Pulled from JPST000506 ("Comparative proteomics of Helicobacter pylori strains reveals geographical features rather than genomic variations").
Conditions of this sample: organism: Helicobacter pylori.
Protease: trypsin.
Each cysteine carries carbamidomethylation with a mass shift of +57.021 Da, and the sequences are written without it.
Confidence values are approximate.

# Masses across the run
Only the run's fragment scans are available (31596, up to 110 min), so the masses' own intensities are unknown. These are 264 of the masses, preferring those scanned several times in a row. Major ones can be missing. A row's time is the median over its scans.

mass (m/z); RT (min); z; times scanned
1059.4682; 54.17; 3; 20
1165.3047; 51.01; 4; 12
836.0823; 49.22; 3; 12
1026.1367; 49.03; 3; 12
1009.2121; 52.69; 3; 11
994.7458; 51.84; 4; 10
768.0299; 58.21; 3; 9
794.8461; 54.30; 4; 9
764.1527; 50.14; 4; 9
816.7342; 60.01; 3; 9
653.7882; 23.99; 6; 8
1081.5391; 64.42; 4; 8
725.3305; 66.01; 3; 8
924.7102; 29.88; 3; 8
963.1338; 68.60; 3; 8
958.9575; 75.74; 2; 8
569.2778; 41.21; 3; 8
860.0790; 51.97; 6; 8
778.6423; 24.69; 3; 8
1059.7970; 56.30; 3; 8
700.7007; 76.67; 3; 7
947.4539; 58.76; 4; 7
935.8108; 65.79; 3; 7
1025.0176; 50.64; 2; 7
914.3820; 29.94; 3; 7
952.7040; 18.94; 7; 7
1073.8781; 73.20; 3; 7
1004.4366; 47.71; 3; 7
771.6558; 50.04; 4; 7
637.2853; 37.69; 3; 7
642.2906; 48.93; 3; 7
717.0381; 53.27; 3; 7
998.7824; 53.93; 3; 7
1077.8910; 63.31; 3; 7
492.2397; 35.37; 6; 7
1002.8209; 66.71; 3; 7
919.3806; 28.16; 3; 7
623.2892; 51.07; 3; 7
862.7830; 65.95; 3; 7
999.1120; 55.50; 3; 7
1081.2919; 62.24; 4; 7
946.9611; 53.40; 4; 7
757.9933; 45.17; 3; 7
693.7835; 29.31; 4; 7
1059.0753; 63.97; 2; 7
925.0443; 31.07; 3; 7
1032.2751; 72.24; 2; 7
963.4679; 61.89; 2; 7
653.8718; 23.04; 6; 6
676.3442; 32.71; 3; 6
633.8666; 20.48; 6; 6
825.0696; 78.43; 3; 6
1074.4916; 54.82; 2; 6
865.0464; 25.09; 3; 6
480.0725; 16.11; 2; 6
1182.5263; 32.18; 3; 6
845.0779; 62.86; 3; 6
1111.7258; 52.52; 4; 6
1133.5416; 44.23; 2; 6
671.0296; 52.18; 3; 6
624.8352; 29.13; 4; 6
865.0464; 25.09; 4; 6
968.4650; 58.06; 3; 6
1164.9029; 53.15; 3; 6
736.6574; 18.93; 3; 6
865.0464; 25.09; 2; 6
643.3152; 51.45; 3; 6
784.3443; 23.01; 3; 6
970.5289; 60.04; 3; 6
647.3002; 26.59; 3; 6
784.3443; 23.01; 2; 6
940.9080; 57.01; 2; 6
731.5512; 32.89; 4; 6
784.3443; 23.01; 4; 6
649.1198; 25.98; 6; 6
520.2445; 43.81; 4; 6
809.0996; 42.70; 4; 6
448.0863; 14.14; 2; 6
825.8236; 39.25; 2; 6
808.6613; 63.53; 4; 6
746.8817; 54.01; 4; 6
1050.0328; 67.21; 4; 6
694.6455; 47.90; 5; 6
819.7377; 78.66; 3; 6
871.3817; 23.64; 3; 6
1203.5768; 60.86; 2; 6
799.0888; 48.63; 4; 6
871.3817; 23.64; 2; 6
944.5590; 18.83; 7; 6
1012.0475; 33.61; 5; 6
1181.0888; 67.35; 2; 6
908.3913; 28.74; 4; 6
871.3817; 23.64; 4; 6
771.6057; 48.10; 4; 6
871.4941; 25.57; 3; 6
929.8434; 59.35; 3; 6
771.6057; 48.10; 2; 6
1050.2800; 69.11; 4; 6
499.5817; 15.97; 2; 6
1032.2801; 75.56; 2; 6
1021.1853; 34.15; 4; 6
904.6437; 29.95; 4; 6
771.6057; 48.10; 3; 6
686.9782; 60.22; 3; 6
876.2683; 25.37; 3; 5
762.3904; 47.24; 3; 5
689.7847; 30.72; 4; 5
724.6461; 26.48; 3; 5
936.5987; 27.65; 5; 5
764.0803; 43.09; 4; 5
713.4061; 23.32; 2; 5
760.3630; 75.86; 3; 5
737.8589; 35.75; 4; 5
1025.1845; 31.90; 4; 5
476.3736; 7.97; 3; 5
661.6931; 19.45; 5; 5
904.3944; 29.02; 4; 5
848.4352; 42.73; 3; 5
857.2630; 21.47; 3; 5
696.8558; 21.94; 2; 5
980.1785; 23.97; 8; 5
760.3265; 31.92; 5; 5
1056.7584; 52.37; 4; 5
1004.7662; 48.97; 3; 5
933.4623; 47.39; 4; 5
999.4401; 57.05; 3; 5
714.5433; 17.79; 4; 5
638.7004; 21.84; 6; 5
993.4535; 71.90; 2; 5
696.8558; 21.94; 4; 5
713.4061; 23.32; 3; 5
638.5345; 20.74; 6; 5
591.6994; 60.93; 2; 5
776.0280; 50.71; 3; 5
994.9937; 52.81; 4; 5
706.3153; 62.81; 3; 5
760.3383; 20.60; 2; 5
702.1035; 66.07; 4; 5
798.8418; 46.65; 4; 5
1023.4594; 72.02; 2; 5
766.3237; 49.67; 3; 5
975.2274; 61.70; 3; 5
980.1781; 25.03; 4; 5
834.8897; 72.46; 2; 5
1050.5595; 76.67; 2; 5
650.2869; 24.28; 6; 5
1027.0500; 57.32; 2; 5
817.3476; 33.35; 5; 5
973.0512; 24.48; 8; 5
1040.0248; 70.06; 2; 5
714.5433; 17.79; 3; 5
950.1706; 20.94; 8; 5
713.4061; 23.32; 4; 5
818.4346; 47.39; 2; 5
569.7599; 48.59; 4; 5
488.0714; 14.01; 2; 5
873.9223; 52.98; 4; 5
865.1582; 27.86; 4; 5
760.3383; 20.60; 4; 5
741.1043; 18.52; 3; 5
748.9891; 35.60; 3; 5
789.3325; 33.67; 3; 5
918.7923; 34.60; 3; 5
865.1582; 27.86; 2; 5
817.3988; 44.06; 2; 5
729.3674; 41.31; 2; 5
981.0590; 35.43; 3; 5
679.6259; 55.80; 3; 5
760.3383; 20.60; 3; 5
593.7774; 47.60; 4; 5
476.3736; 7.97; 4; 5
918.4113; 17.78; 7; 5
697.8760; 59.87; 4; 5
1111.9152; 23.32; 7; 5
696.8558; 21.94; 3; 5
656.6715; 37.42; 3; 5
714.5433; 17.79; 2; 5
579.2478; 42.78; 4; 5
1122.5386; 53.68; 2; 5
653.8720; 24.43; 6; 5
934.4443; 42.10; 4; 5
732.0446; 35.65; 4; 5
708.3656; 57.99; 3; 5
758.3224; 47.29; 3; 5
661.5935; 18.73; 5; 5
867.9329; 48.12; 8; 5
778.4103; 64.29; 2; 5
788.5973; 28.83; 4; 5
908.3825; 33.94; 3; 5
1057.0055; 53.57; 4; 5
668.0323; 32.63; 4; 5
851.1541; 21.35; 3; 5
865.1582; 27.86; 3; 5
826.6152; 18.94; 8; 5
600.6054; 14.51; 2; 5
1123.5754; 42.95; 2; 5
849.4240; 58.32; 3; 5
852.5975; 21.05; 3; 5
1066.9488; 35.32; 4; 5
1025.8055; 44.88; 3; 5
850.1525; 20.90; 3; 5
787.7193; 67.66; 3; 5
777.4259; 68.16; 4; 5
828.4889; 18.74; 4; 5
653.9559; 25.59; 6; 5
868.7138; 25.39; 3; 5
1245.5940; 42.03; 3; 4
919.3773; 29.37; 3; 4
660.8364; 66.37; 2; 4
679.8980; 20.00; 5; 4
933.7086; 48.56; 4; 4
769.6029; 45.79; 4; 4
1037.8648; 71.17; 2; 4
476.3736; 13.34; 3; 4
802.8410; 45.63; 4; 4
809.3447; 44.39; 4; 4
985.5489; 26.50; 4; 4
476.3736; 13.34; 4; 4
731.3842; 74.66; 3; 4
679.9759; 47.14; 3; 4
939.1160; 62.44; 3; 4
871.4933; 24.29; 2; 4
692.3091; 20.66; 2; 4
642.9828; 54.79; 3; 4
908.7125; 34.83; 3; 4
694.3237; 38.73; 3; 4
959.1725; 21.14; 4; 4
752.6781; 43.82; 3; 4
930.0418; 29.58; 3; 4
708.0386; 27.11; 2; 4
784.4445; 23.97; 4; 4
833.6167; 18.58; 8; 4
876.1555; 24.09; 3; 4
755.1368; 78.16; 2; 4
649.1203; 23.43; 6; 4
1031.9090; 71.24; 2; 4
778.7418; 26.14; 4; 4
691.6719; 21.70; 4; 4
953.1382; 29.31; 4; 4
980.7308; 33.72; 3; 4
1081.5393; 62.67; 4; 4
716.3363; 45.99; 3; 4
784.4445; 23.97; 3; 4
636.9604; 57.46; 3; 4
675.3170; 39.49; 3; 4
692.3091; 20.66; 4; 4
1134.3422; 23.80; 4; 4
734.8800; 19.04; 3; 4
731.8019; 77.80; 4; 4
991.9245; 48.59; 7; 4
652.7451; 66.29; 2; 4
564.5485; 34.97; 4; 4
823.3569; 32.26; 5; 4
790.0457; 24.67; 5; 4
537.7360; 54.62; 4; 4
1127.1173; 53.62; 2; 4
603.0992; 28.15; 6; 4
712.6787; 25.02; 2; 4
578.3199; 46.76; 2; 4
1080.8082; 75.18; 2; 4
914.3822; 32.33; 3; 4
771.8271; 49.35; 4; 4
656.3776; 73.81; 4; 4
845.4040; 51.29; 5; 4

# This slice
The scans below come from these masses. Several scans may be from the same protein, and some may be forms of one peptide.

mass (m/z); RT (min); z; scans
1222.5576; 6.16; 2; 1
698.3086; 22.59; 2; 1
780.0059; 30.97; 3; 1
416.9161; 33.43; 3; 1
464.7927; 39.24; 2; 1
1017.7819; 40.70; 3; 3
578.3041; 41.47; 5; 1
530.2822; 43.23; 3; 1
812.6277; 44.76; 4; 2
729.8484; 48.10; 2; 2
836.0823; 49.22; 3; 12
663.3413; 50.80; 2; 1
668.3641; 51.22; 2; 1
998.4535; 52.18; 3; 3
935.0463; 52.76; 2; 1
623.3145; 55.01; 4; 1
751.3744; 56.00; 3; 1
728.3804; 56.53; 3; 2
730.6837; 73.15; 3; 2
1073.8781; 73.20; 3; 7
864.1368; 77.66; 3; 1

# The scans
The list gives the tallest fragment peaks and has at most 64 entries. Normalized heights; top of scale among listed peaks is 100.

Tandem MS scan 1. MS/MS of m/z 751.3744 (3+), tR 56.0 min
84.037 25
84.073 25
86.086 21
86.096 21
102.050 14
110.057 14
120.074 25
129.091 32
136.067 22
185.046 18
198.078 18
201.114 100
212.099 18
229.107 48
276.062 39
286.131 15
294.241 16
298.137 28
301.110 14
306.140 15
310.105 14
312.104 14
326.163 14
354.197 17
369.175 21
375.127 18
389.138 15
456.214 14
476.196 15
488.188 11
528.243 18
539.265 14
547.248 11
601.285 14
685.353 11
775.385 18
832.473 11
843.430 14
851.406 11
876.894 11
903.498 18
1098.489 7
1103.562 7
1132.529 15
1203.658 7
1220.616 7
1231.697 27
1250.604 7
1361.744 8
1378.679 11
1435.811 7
Assigned peaks: {"685.353": "y6", "832.473": "y7", "903.498": "y8", "1132.529": "y10", "1378.679": "y12", "876.894": "y15++", "229.107": "b2", "369.175": "b4-H2O", "201.114": "a2", "86.096": "L/I immonium"}
ID: DLASLCDVFVNDAFGTSHRK, probability 90%

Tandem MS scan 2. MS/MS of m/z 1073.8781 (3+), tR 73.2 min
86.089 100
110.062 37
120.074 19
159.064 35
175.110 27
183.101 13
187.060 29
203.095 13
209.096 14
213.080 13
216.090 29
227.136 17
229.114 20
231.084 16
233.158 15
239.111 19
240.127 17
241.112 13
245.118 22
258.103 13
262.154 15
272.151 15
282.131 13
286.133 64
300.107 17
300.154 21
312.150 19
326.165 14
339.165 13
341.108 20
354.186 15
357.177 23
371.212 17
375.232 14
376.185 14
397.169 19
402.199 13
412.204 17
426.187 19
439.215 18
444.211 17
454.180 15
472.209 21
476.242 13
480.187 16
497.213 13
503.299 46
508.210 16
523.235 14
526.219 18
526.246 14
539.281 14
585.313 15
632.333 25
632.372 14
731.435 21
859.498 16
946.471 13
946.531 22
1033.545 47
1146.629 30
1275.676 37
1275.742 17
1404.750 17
Assigned peaks: {"262.154": "y2", "375.232": "y3", "503.299": "y4", "632.333": "y5", "859.498": "y7", "946.531": "y8", "1033.545": "y9", "1146.629": "y10", "1275.676": "y11", "1404.750": "y12", "300.154": "b3", "357.177": "b4", "472.209": "b5", "245.118": "y2-NH3", "339.165": "b4-H2O", "454.180": "b5-H2O", "272.151": "a3", "444.211": "a5", "376.185": "int DLF"}
ID: DAIGDLFSQITESAHTEEELSSKVEQLSR, probability 90%

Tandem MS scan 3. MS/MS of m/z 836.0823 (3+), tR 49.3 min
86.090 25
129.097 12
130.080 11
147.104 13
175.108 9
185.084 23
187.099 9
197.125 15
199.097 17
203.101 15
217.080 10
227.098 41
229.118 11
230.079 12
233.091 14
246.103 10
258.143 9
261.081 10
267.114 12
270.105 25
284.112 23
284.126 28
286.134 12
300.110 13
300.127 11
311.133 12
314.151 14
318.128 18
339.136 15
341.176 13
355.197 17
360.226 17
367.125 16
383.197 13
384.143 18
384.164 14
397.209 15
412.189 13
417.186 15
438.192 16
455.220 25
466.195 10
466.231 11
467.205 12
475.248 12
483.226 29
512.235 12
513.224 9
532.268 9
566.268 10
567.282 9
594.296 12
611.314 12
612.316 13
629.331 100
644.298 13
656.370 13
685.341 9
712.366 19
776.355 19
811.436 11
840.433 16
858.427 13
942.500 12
Assigned peaks: {"360.226": "y3", "475.248": "y4", "532.268": "y5", "776.355": "y7", "203.101": "b2", "318.128": "b3", "611.314": "y6-H2O", "712.366": "y7-CH4SO", "811.436": "y8-CH4SO", "175.108": "a2", "246.103": "int TGS", "258.143": "int VTG", "270.105": "int PGD", "284.126": "int PEG", "286.134": "int EGV", "384.143": "int PGDN", "397.209": "int LPEG", "512.235": "int PEGVE"}
ID: TTDVTGSITLPEGVEMVM(+15.99)PGDNVK, probability 80% / TTDVTGSITLPEGVEM(+15.99)VMPGDNVK, probability 10%
Same sequence; the site is what is uncertain.

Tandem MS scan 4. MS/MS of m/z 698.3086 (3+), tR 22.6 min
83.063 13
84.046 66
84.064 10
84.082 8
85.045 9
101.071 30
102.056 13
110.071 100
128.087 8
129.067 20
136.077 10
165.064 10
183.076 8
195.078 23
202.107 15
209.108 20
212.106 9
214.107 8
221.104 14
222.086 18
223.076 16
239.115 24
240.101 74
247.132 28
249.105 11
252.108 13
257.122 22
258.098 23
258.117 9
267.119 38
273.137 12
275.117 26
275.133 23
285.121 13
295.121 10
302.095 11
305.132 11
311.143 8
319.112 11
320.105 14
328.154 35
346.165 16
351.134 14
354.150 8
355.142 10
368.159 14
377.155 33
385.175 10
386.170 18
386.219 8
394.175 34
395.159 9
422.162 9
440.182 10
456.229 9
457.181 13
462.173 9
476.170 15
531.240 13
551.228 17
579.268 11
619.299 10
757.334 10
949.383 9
Assigned peaks: none
ID: unknown

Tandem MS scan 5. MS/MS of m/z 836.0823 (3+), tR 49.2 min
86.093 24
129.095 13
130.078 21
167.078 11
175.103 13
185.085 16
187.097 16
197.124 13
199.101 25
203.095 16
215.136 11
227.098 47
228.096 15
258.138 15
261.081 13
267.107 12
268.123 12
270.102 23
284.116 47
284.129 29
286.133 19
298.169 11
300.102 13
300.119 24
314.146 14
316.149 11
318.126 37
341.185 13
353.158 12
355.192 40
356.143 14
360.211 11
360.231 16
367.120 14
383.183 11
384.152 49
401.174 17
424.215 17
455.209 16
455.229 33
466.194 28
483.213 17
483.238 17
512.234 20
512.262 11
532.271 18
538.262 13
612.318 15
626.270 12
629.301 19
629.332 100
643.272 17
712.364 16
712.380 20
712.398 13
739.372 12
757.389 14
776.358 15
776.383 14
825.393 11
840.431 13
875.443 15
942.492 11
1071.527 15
Assigned peaks: {"360.231": "y3", "532.271": "y5", "629.332": "y6", "776.358": "y7", "875.443": "y8", "203.095": "b2", "318.126": "b3", "612.318": "y6-NH3", "712.364": "y7-CH4SO", "185.085": "b2-H2O", "300.119": "b3-H2O", "757.389": "b8-H2O", "175.103": "a2", "316.149": "int TDV", "384.152": "int PGDN", "483.213": "int PGDNV", "512.234": "int PEGVE", "643.272": "int PEGVEM"}
ID: TTDVTGSITLPEGVEMVM(+15.99)PGDNVK, probability 90%

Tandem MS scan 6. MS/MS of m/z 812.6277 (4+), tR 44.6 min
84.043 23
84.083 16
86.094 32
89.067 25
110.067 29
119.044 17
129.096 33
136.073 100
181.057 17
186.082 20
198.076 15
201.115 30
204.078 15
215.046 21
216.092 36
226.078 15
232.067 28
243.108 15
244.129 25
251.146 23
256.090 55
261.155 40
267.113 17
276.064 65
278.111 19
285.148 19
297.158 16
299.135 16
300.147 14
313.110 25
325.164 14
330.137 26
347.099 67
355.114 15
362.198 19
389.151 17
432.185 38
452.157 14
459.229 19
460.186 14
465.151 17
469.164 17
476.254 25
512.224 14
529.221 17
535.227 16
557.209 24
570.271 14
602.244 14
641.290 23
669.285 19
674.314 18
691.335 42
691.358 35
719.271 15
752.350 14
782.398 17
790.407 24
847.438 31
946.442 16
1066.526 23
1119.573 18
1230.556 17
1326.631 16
Assigned peaks: {"261.155": "y2", "362.198": "y3", "476.254": "y4", "691.335": "y6", "790.407": "y7", "847.438": "y8", "1119.573": "y11", "232.067": "b2", "347.099": "b3", "460.186": "b4", "244.129": "y2-NH3", "459.229": "y4-NH3", "674.314": "y6-NH3", "557.209": "b5-NH3", "719.271": "b6-H2O", "204.078": "a2", "432.185": "a4", "243.108": "int GQG", "330.137": "int SQN", "355.114": "int GCH", "389.151": "int CDL", "469.164": "int NGCH", "84.043": "Q-NH3 immonium", "84.083": "K-NH3 immonium", "86.094": "L/I immonium"}
ID: ACDLNYSNGCHLLGNLYYSGQGVSQNTNK, probability 90%

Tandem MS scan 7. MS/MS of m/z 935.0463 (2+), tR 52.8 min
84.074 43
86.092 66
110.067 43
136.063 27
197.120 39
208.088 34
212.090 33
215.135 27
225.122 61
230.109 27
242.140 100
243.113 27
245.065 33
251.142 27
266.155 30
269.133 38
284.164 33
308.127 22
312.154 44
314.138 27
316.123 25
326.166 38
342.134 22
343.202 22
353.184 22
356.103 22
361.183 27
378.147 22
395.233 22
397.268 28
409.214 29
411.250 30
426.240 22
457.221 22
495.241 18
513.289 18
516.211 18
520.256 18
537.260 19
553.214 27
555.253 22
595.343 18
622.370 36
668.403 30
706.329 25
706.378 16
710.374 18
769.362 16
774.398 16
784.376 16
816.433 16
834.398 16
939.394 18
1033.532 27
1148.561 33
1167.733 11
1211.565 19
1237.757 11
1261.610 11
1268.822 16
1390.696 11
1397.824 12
Assigned peaks: {"284.164": "y2", "397.268": "y3", "1167.733": "y10", "1268.822": "y11", "1397.824": "y12", "242.140": "b2", "225.122": "b2-NH3"}
ID: LQMVETLQTITLTIHK, probability 90%

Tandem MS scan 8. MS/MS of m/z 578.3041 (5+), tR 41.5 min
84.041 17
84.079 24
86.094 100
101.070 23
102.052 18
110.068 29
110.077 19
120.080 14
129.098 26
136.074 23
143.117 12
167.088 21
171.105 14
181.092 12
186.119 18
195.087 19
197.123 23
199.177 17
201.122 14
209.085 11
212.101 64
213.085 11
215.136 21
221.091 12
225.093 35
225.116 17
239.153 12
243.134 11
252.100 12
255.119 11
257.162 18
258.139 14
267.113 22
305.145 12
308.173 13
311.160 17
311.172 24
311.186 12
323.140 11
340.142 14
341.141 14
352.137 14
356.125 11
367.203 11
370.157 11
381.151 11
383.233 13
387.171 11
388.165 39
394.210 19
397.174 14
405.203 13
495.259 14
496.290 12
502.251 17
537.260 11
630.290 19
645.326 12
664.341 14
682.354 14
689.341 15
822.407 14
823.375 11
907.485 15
Assigned peaks: {"495.259": "y4", "689.341": "y6", "243.134": "b2", "682.354": "b6", "257.162": "y2-H2O", "258.139": "y2-NH3", "225.116": "b2-H2O", "664.341": "b6-H2O", "102.052": "a1", "215.136": "a2", "308.173": "int IGH", "311.172": "int PNV", "323.140": "int EPN-H2O", "341.141": "int EPN", "381.151": "int HEN", "537.260": "int RHEN", "84.079": "K-NH3 immonium", "86.094": "L/I immonium", "101.070": "Q immonium", "136.074": "Y immonium"}
ID: ELEPNVILGAN(+0.98)GIDRHENIIGHGYQK, probability 45% / ELEPNVILGANGIDRHEN(+0.98)IIGHGYQK, probability 10%

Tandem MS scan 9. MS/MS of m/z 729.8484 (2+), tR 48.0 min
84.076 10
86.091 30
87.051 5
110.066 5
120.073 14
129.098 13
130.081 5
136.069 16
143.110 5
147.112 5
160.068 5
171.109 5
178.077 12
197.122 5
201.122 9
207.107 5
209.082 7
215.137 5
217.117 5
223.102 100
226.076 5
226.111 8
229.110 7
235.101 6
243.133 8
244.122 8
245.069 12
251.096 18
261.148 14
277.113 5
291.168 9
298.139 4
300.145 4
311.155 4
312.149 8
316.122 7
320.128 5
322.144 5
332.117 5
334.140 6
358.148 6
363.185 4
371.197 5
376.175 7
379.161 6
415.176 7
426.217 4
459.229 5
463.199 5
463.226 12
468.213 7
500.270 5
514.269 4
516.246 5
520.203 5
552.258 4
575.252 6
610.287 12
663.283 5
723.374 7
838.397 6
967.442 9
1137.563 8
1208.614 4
Assigned peaks: {"147.112": "y1", "261.148": "y2", "376.175": "y3", "463.226": "y4", "610.287": "y5", "723.374": "y6", "838.397": "y7", "967.442": "y8", "1137.563": "y10", "1208.614": "y11", "251.096": "b2", "322.144": "b3", "379.161": "b4", "244.122": "y2-NH3", "223.102": "a2", "371.197": "int AGLE"}
ID: SYAGLEDIFSDNK, probability 99%

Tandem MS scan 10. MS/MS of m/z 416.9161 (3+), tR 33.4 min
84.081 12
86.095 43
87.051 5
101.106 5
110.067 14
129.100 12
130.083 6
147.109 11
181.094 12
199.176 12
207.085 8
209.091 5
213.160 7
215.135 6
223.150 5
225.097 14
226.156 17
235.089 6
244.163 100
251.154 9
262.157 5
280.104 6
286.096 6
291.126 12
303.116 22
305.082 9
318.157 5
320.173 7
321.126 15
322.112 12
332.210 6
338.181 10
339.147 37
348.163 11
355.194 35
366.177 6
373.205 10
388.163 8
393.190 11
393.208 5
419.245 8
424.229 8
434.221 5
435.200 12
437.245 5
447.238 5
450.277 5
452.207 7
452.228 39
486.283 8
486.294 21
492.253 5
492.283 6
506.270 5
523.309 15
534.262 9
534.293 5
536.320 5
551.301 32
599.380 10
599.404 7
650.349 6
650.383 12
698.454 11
Assigned peaks: {"147.109": "y1", "244.163": "y2", "373.205": "y3", "486.294": "y4", "599.380": "y5", "698.454": "y6", "339.147": "b3", "452.228": "b4", "551.301": "b5", "650.349": "b6", "129.100": "y1-H2O", "130.083": "y1-NH3", "226.156": "y2-H2O", "355.194": "y3-H2O", "321.126": "b3-H2O", "322.112": "b3-NH3", "434.221": "b4-H2O", "435.200": "b4-NH3", "534.262": "b5-NH3", "424.229": "a4", "523.309": "a5", "207.085": "int SH-H2O", "213.160": "int LV", "225.097": "int SH", "251.154": "int HL", "320.173": "int SHL-H2O", "338.181": "int SHL", "84.081": "K-NH3 immonium", "86.095": "L/I immonium", "101.106": "K immonium"}
ID: NSHLVVLIEPK, probability 99%

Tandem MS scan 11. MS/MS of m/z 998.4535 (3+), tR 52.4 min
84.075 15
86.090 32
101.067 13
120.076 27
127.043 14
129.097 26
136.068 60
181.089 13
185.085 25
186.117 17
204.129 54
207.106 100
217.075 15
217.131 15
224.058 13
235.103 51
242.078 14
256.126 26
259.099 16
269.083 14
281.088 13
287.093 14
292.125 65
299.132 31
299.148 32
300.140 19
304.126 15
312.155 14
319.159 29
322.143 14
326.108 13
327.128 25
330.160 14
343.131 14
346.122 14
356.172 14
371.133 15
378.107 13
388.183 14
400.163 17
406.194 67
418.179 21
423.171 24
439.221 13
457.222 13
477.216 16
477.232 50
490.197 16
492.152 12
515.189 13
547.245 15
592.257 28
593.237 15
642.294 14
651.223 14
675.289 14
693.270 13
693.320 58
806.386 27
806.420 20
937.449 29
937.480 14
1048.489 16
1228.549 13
Assigned peaks: {"319.159": "y3", "406.194": "y4", "477.232": "y5", "592.257": "y6", "693.320": "y7", "806.386": "y8", "1228.549": "y11", "388.183": "y4-H2O", "675.289": "y7-H2O", "259.099": "int SGN", "343.131": "int GNNG", "423.171": "int YQM"}
ID: SSSGNNGGSSGNGTSQITTAYQMLTDASDGK, probability 90%

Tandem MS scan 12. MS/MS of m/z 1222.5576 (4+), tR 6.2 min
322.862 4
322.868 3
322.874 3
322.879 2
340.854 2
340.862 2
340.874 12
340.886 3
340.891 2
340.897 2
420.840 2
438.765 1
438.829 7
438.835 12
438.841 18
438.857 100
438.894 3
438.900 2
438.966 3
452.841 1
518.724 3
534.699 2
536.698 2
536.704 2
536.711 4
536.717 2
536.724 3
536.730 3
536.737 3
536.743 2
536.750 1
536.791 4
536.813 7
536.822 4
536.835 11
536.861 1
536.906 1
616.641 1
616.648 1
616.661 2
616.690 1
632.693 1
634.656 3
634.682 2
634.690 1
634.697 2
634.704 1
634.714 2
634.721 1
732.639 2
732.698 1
Assigned peaks: none
ID: no confident match

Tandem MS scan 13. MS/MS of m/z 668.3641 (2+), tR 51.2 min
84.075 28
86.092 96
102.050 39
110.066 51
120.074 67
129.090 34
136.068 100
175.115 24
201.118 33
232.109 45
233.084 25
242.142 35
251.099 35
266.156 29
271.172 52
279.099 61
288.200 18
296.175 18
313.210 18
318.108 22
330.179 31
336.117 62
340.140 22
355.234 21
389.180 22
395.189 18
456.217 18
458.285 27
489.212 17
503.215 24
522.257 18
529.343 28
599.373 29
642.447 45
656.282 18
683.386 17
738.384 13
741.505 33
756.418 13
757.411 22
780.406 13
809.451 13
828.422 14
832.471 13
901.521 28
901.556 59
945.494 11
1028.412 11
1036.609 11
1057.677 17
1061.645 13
Assigned peaks: {"175.115": "y1", "288.200": "y2", "529.343": "y5", "642.447": "y6", "741.505": "y7", "901.521": "y8", "279.099": "b2", "336.117": "b3", "271.172": "y2-NH3", "313.210": "y6-NH3++", "318.108": "b3-H2O", "251.099": "a2", "355.234": "int LGAI"}
ID: YDGVCVLGAIIR, probability 99%

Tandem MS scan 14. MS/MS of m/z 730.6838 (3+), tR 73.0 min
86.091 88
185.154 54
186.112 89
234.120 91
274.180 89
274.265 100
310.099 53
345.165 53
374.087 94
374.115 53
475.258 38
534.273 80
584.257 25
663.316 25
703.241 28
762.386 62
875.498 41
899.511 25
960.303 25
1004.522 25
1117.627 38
Assigned peaks: {"274.180": "y2", "534.273": "y4", "663.316": "y5", "762.386": "y6", "875.498": "y7", "1004.522": "y8", "1117.627": "y9", "374.115": "b3", "703.241": "b6", "960.303": "b8"}
ID: (-17.03)-QDM(+15.99)VDDQELLELVEMEVR, probability 99%

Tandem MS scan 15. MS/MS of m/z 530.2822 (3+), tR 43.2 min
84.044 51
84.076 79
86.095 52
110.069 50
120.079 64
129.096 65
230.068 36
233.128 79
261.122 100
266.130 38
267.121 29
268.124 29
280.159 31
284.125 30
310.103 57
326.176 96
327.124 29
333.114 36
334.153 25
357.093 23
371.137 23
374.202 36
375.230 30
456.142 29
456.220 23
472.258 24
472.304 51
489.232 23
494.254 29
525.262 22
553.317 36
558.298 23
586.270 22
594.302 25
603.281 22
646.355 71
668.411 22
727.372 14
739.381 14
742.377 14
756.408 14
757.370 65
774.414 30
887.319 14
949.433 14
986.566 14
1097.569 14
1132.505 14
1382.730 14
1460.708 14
Assigned peaks: {"375.230": "y3", "472.258": "y4", "280.159": "y5++", "646.355": "y6", "774.414": "y7", "986.566": "y9", "230.068": "b2", "327.124": "b3", "603.281": "b5", "756.408": "y7-H2O", "757.370": "y7-NH3", "310.103": "b3-NH3", "586.270": "b5-NH3", "326.176": "int PLD", "489.232": "int DPYL", "84.044": "Q-NH3 immonium", "86.095": "L/I immonium"}
ID: NDPYLLVQSSPLDK, probability 99%

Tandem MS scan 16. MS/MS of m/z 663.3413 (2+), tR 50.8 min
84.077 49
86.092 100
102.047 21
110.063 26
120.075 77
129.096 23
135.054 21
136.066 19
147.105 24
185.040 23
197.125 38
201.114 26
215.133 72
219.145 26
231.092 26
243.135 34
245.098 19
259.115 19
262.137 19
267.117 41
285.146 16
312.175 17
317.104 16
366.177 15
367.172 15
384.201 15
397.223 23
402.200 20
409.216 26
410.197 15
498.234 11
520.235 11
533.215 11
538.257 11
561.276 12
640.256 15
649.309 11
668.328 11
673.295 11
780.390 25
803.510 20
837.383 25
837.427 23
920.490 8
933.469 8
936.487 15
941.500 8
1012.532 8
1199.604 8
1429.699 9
Assigned peaks: {"262.137": "y2", "409.216": "y3", "538.257": "y4", "780.390": "y6", "837.383": "y7", "936.487": "y8", "243.135": "b2", "520.235": "y4-H2O", "649.309": "y5-H2O", "410.197": "y7-H2O++", "215.133": "a2"}
ID: EIFVGLEEFDK, probability 99%

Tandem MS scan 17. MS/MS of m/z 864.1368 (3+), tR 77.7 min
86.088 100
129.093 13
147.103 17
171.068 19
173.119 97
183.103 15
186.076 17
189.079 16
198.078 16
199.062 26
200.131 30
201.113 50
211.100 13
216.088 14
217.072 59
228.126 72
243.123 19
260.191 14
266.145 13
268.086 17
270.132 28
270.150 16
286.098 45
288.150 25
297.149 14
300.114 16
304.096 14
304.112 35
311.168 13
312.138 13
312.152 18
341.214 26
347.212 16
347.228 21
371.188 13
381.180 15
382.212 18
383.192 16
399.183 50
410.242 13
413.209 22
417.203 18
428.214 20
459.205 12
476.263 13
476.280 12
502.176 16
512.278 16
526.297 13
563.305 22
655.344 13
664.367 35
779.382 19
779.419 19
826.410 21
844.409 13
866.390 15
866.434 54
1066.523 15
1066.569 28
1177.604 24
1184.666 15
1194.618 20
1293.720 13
Assigned peaks: {"260.191": "y2", "347.228": "y3", "476.280": "y4", "563.305": "y5", "664.367": "y6", "779.382": "y7", "866.390": "y8", "1066.523": "y10", "1194.618": "y11", "288.150": "b3", "417.203": "b4", "844.409": "b8", "381.180": "y7-H2O++", "1177.604": "y11-NH3", "270.150": "b3-H2O", "399.183": "b4-H2O", "512.278": "b5-H2O", "826.410": "b8-H2O", "304.112": "int SDT", "341.214": "int INI", "428.214": "int IEAN", "459.205": "int SEIE"}
ID: SLSEIEANINILVQSISDTSESIK, probability 99%

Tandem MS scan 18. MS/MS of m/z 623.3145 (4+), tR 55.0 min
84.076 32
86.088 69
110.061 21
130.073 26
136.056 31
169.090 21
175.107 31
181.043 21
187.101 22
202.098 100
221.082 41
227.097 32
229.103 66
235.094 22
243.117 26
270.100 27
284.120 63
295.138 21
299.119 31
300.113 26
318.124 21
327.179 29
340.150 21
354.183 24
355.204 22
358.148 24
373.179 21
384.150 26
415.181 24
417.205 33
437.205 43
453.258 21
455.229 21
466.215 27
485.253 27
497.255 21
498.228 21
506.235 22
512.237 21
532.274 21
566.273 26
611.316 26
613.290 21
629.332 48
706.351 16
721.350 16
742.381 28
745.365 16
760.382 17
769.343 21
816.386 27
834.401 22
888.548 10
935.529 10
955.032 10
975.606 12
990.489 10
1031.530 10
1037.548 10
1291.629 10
Compared with scan 5, the neutral mass is about 16.00 Da lighter. Shared peaks include scan 5's b3, y5 and y6.
Assigned peaks: {"532.274": "y5", "629.332": "y6", "760.382": "y7", "990.489": "y9", "1037.548": "y20++", "318.124": "b3", "417.205": "b4", "611.316": "y6-H2O", "742.381": "y7-H2O", "300.113": "b3-H2O", "175.107": "a2"}
ID: TTDVTGSITLPEGVEMVMPGDNVK, probability 90%

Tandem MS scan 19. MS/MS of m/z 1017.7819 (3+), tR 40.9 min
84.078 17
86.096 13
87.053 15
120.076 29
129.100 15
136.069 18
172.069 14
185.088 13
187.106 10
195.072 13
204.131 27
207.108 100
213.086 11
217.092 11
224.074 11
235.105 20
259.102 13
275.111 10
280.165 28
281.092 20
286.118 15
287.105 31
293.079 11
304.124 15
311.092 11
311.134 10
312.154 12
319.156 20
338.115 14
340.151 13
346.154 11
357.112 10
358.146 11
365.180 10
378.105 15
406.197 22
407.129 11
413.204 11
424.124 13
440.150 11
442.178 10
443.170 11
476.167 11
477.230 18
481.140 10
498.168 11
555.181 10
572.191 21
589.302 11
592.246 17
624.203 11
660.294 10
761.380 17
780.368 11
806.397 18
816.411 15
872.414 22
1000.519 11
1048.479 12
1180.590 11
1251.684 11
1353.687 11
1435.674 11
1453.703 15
Assigned peaks: {"204.131": "y2", "319.156": "y3", "406.197": "y4", "477.230": "y5", "592.246": "y6", "806.397": "y8", "187.106": "b2", "129.100": "y1-H2O", "1048.479": "y10-NH3", "84.078": "K-NH3 immonium", "86.096": "L/I immonium", "87.053": "N immonium"}
ID: SVNSGGNNGGNGNTNINTAY(+79.97)QMLTDASDGK, probability 30% / SVNSGGNNGGNGNTNINT(+79.97)AYQMLTDASDGK, probability 15% / SVNS(+79.97)GGNNGGNGNTNINTAYQMLTDASDGK, probability 10%
Same sequence; the site is what is uncertain.

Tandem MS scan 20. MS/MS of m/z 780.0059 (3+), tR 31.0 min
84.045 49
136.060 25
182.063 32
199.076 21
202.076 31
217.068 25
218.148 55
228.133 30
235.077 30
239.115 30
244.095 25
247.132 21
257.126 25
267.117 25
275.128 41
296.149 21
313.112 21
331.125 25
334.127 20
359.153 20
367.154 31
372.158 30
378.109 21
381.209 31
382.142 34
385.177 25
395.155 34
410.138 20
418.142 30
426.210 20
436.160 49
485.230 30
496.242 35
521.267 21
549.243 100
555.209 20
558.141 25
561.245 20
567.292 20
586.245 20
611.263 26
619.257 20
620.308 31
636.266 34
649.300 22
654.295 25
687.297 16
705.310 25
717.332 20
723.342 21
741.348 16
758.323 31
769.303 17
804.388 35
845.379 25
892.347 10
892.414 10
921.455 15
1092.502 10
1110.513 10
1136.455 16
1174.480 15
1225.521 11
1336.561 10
Assigned peaks: {"218.148": "y2", "381.209": "y3", "496.242": "y4", "611.263": "y5", "758.323": "y6", "1174.480": "y10", "235.077": "b2", "436.160": "b4", "549.243": "b5", "636.266": "b6", "921.455": "b9", "1225.521": "y11-CH4SO", "217.068": "b2-H2O", "372.158": "b4-CH4SO", "418.142": "b4-H2O", "619.257": "b6-NH3", "705.310": "b7-H2O", "804.388": "b8-H2O", "313.112": "int QDS-H2O", "331.125": "int QDS", "84.045": "Q-NH3 immonium"}
ID: M(+15.99)SSNLSSVVQDSNQSM(+15.99)DDYAK, probability 99%

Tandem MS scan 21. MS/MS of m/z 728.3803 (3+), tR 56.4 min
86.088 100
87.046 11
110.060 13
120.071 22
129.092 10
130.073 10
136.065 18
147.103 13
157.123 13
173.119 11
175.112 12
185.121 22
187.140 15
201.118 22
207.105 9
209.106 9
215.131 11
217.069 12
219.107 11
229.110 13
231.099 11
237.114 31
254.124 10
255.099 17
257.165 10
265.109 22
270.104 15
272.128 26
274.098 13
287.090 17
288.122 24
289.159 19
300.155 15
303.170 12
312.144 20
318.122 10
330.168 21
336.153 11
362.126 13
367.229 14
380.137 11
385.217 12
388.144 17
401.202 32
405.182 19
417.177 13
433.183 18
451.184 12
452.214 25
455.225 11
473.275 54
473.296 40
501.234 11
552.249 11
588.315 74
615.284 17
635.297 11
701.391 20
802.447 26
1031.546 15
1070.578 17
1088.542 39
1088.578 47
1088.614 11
Assigned peaks: {"175.112": "y1", "289.159": "y2", "473.275": "y4", "588.315": "y5", "701.391": "y6", "802.447": "y7", "1031.546": "y10", "1088.542": "y11", "300.155": "b3", "401.202": "b4", "635.297": "b6", "272.128": "y2-NH3", "385.217": "y3-NH3", "270.104": "int ADT-H2O", "274.098": "int GDT", "288.122": "int ADT", "330.168": "int DTI", "336.153": "int TYA", "451.184": "int ADTY"}
ID: IADTYAFSLIGGGDTIDAINR, probability 99%

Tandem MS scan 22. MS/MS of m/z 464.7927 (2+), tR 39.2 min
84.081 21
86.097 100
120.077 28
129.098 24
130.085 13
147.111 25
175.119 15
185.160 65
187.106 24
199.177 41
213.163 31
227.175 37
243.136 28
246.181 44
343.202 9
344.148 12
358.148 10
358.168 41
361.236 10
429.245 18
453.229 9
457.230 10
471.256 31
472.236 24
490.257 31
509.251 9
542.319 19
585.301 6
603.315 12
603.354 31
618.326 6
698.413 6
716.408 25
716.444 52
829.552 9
Assigned peaks: {"147.111": "y1", "246.181": "y2", "490.257": "y4", "603.354": "y5", "716.408": "y6", "213.163": "b2", "130.085": "y1-NH3", "343.202": "y3-H2O", "472.236": "y4-H2O", "585.301": "y5-H2O", "698.413": "y6-H2O", "185.160": "a2", "227.175": "int LL", "243.136": "int LE", "344.148": "int EDV", "358.168": "int LED", "457.230": "int LEDV", "84.081": "K-NH3 immonium", "86.097": "L/I immonium"}
ID: VLLLEDVK, probability 99%

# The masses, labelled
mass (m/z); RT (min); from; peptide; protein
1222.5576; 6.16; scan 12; unknown; -
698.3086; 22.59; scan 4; unknown; -
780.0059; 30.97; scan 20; M(+15.99)SSNLSSVVQDSNQSM(+15.99)DDYAK; a variant or close relative of Methyl-accepting chemotaxis protein (A0ABD6QW52)
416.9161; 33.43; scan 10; NSHLVVLIEPK; Neuraminyllactose-binding hemagglutinin (A0AAD1G3T1)
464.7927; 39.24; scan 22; VLLLEDVK; rplI
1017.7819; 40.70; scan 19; SVNSGGNNGGNGNTNINTAY(+79.97)QMLTDASDGK (only a guess); a variant or close relative of hopL, if the peptide is right
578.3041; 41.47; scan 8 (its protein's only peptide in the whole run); ELEPNVILGAN(+0.98)GIDRHENIIGHGYQK (only a guess); mqo, if the peptide is right (rests on one peptide)
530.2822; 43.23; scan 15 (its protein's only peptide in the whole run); NDPYLLVQSSPLDK; Tellurite resistance TerB family protein (A0A496JHH1) (rests on one peptide)
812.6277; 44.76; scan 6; ACDLNYSNGCHLLGNLYYSGQGVSQNTNK; hcpC
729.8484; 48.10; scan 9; SYAGLEDIFSDNK; Thioredoxin fold domain-containing protein (A0ABD7CDU5)
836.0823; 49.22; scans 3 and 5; TTDVTGSITLPEGVEMVM(+15.99)PGDNVK; tuf
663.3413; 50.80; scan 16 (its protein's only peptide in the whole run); EIFVGLEEFDK; mqo (rests on one peptide)
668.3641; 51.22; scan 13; YDGVCVLGAIIR; ribH
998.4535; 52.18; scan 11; SSSGNNGGSSGNGTSQITTAYQMLTDASDGK; hopL
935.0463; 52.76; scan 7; LQMVETLQTITLTIHK; rplI
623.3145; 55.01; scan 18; TTDVTGSITLPEGVEMVMPGDNVK; tuf
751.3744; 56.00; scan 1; DLASLCDVFVNDAFGTSHRK; pgk
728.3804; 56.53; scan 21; IADTYAFSLIGGGDTIDAINR; pgk
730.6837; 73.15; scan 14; (-17.03)-QDM(+15.99)VDDQELLELVEMEVR; tuf
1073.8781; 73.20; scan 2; DAIGDLFSQITESAHTEEELSSKVEQLSR; Methyl-accepting chemotaxis protein (A0ABD6QW52)
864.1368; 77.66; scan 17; SLSEIEANINILVQSISDTSESIK; Chemotaxis protein (A0A496H8Y8)

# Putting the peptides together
- Scans 1 and 21: 2 peptides of Phosphoglycerate kinase (pgk, P56154). These scans cover residues 140-159 and 346-366 of its 402 residues.
- Scans 2 and 20: 2 peptides of Methyl-accepting chemotaxis protein (B0X56_06025, A0ABD6QW52) or of its close relatives.
- Scans 3, 5, 14 and 18: 2 peptides of Elongation factor Tu (tuf, P56003). These scans cover residues 138-155 and 340-363 of its 399 residues.
- Scans 7 and 22: 2 peptides of Large ribosomal subunit protein bL9 (rplI, A0ABD7CBI0). These scans cover residues 3-10 and 66-81 of its 149 residues.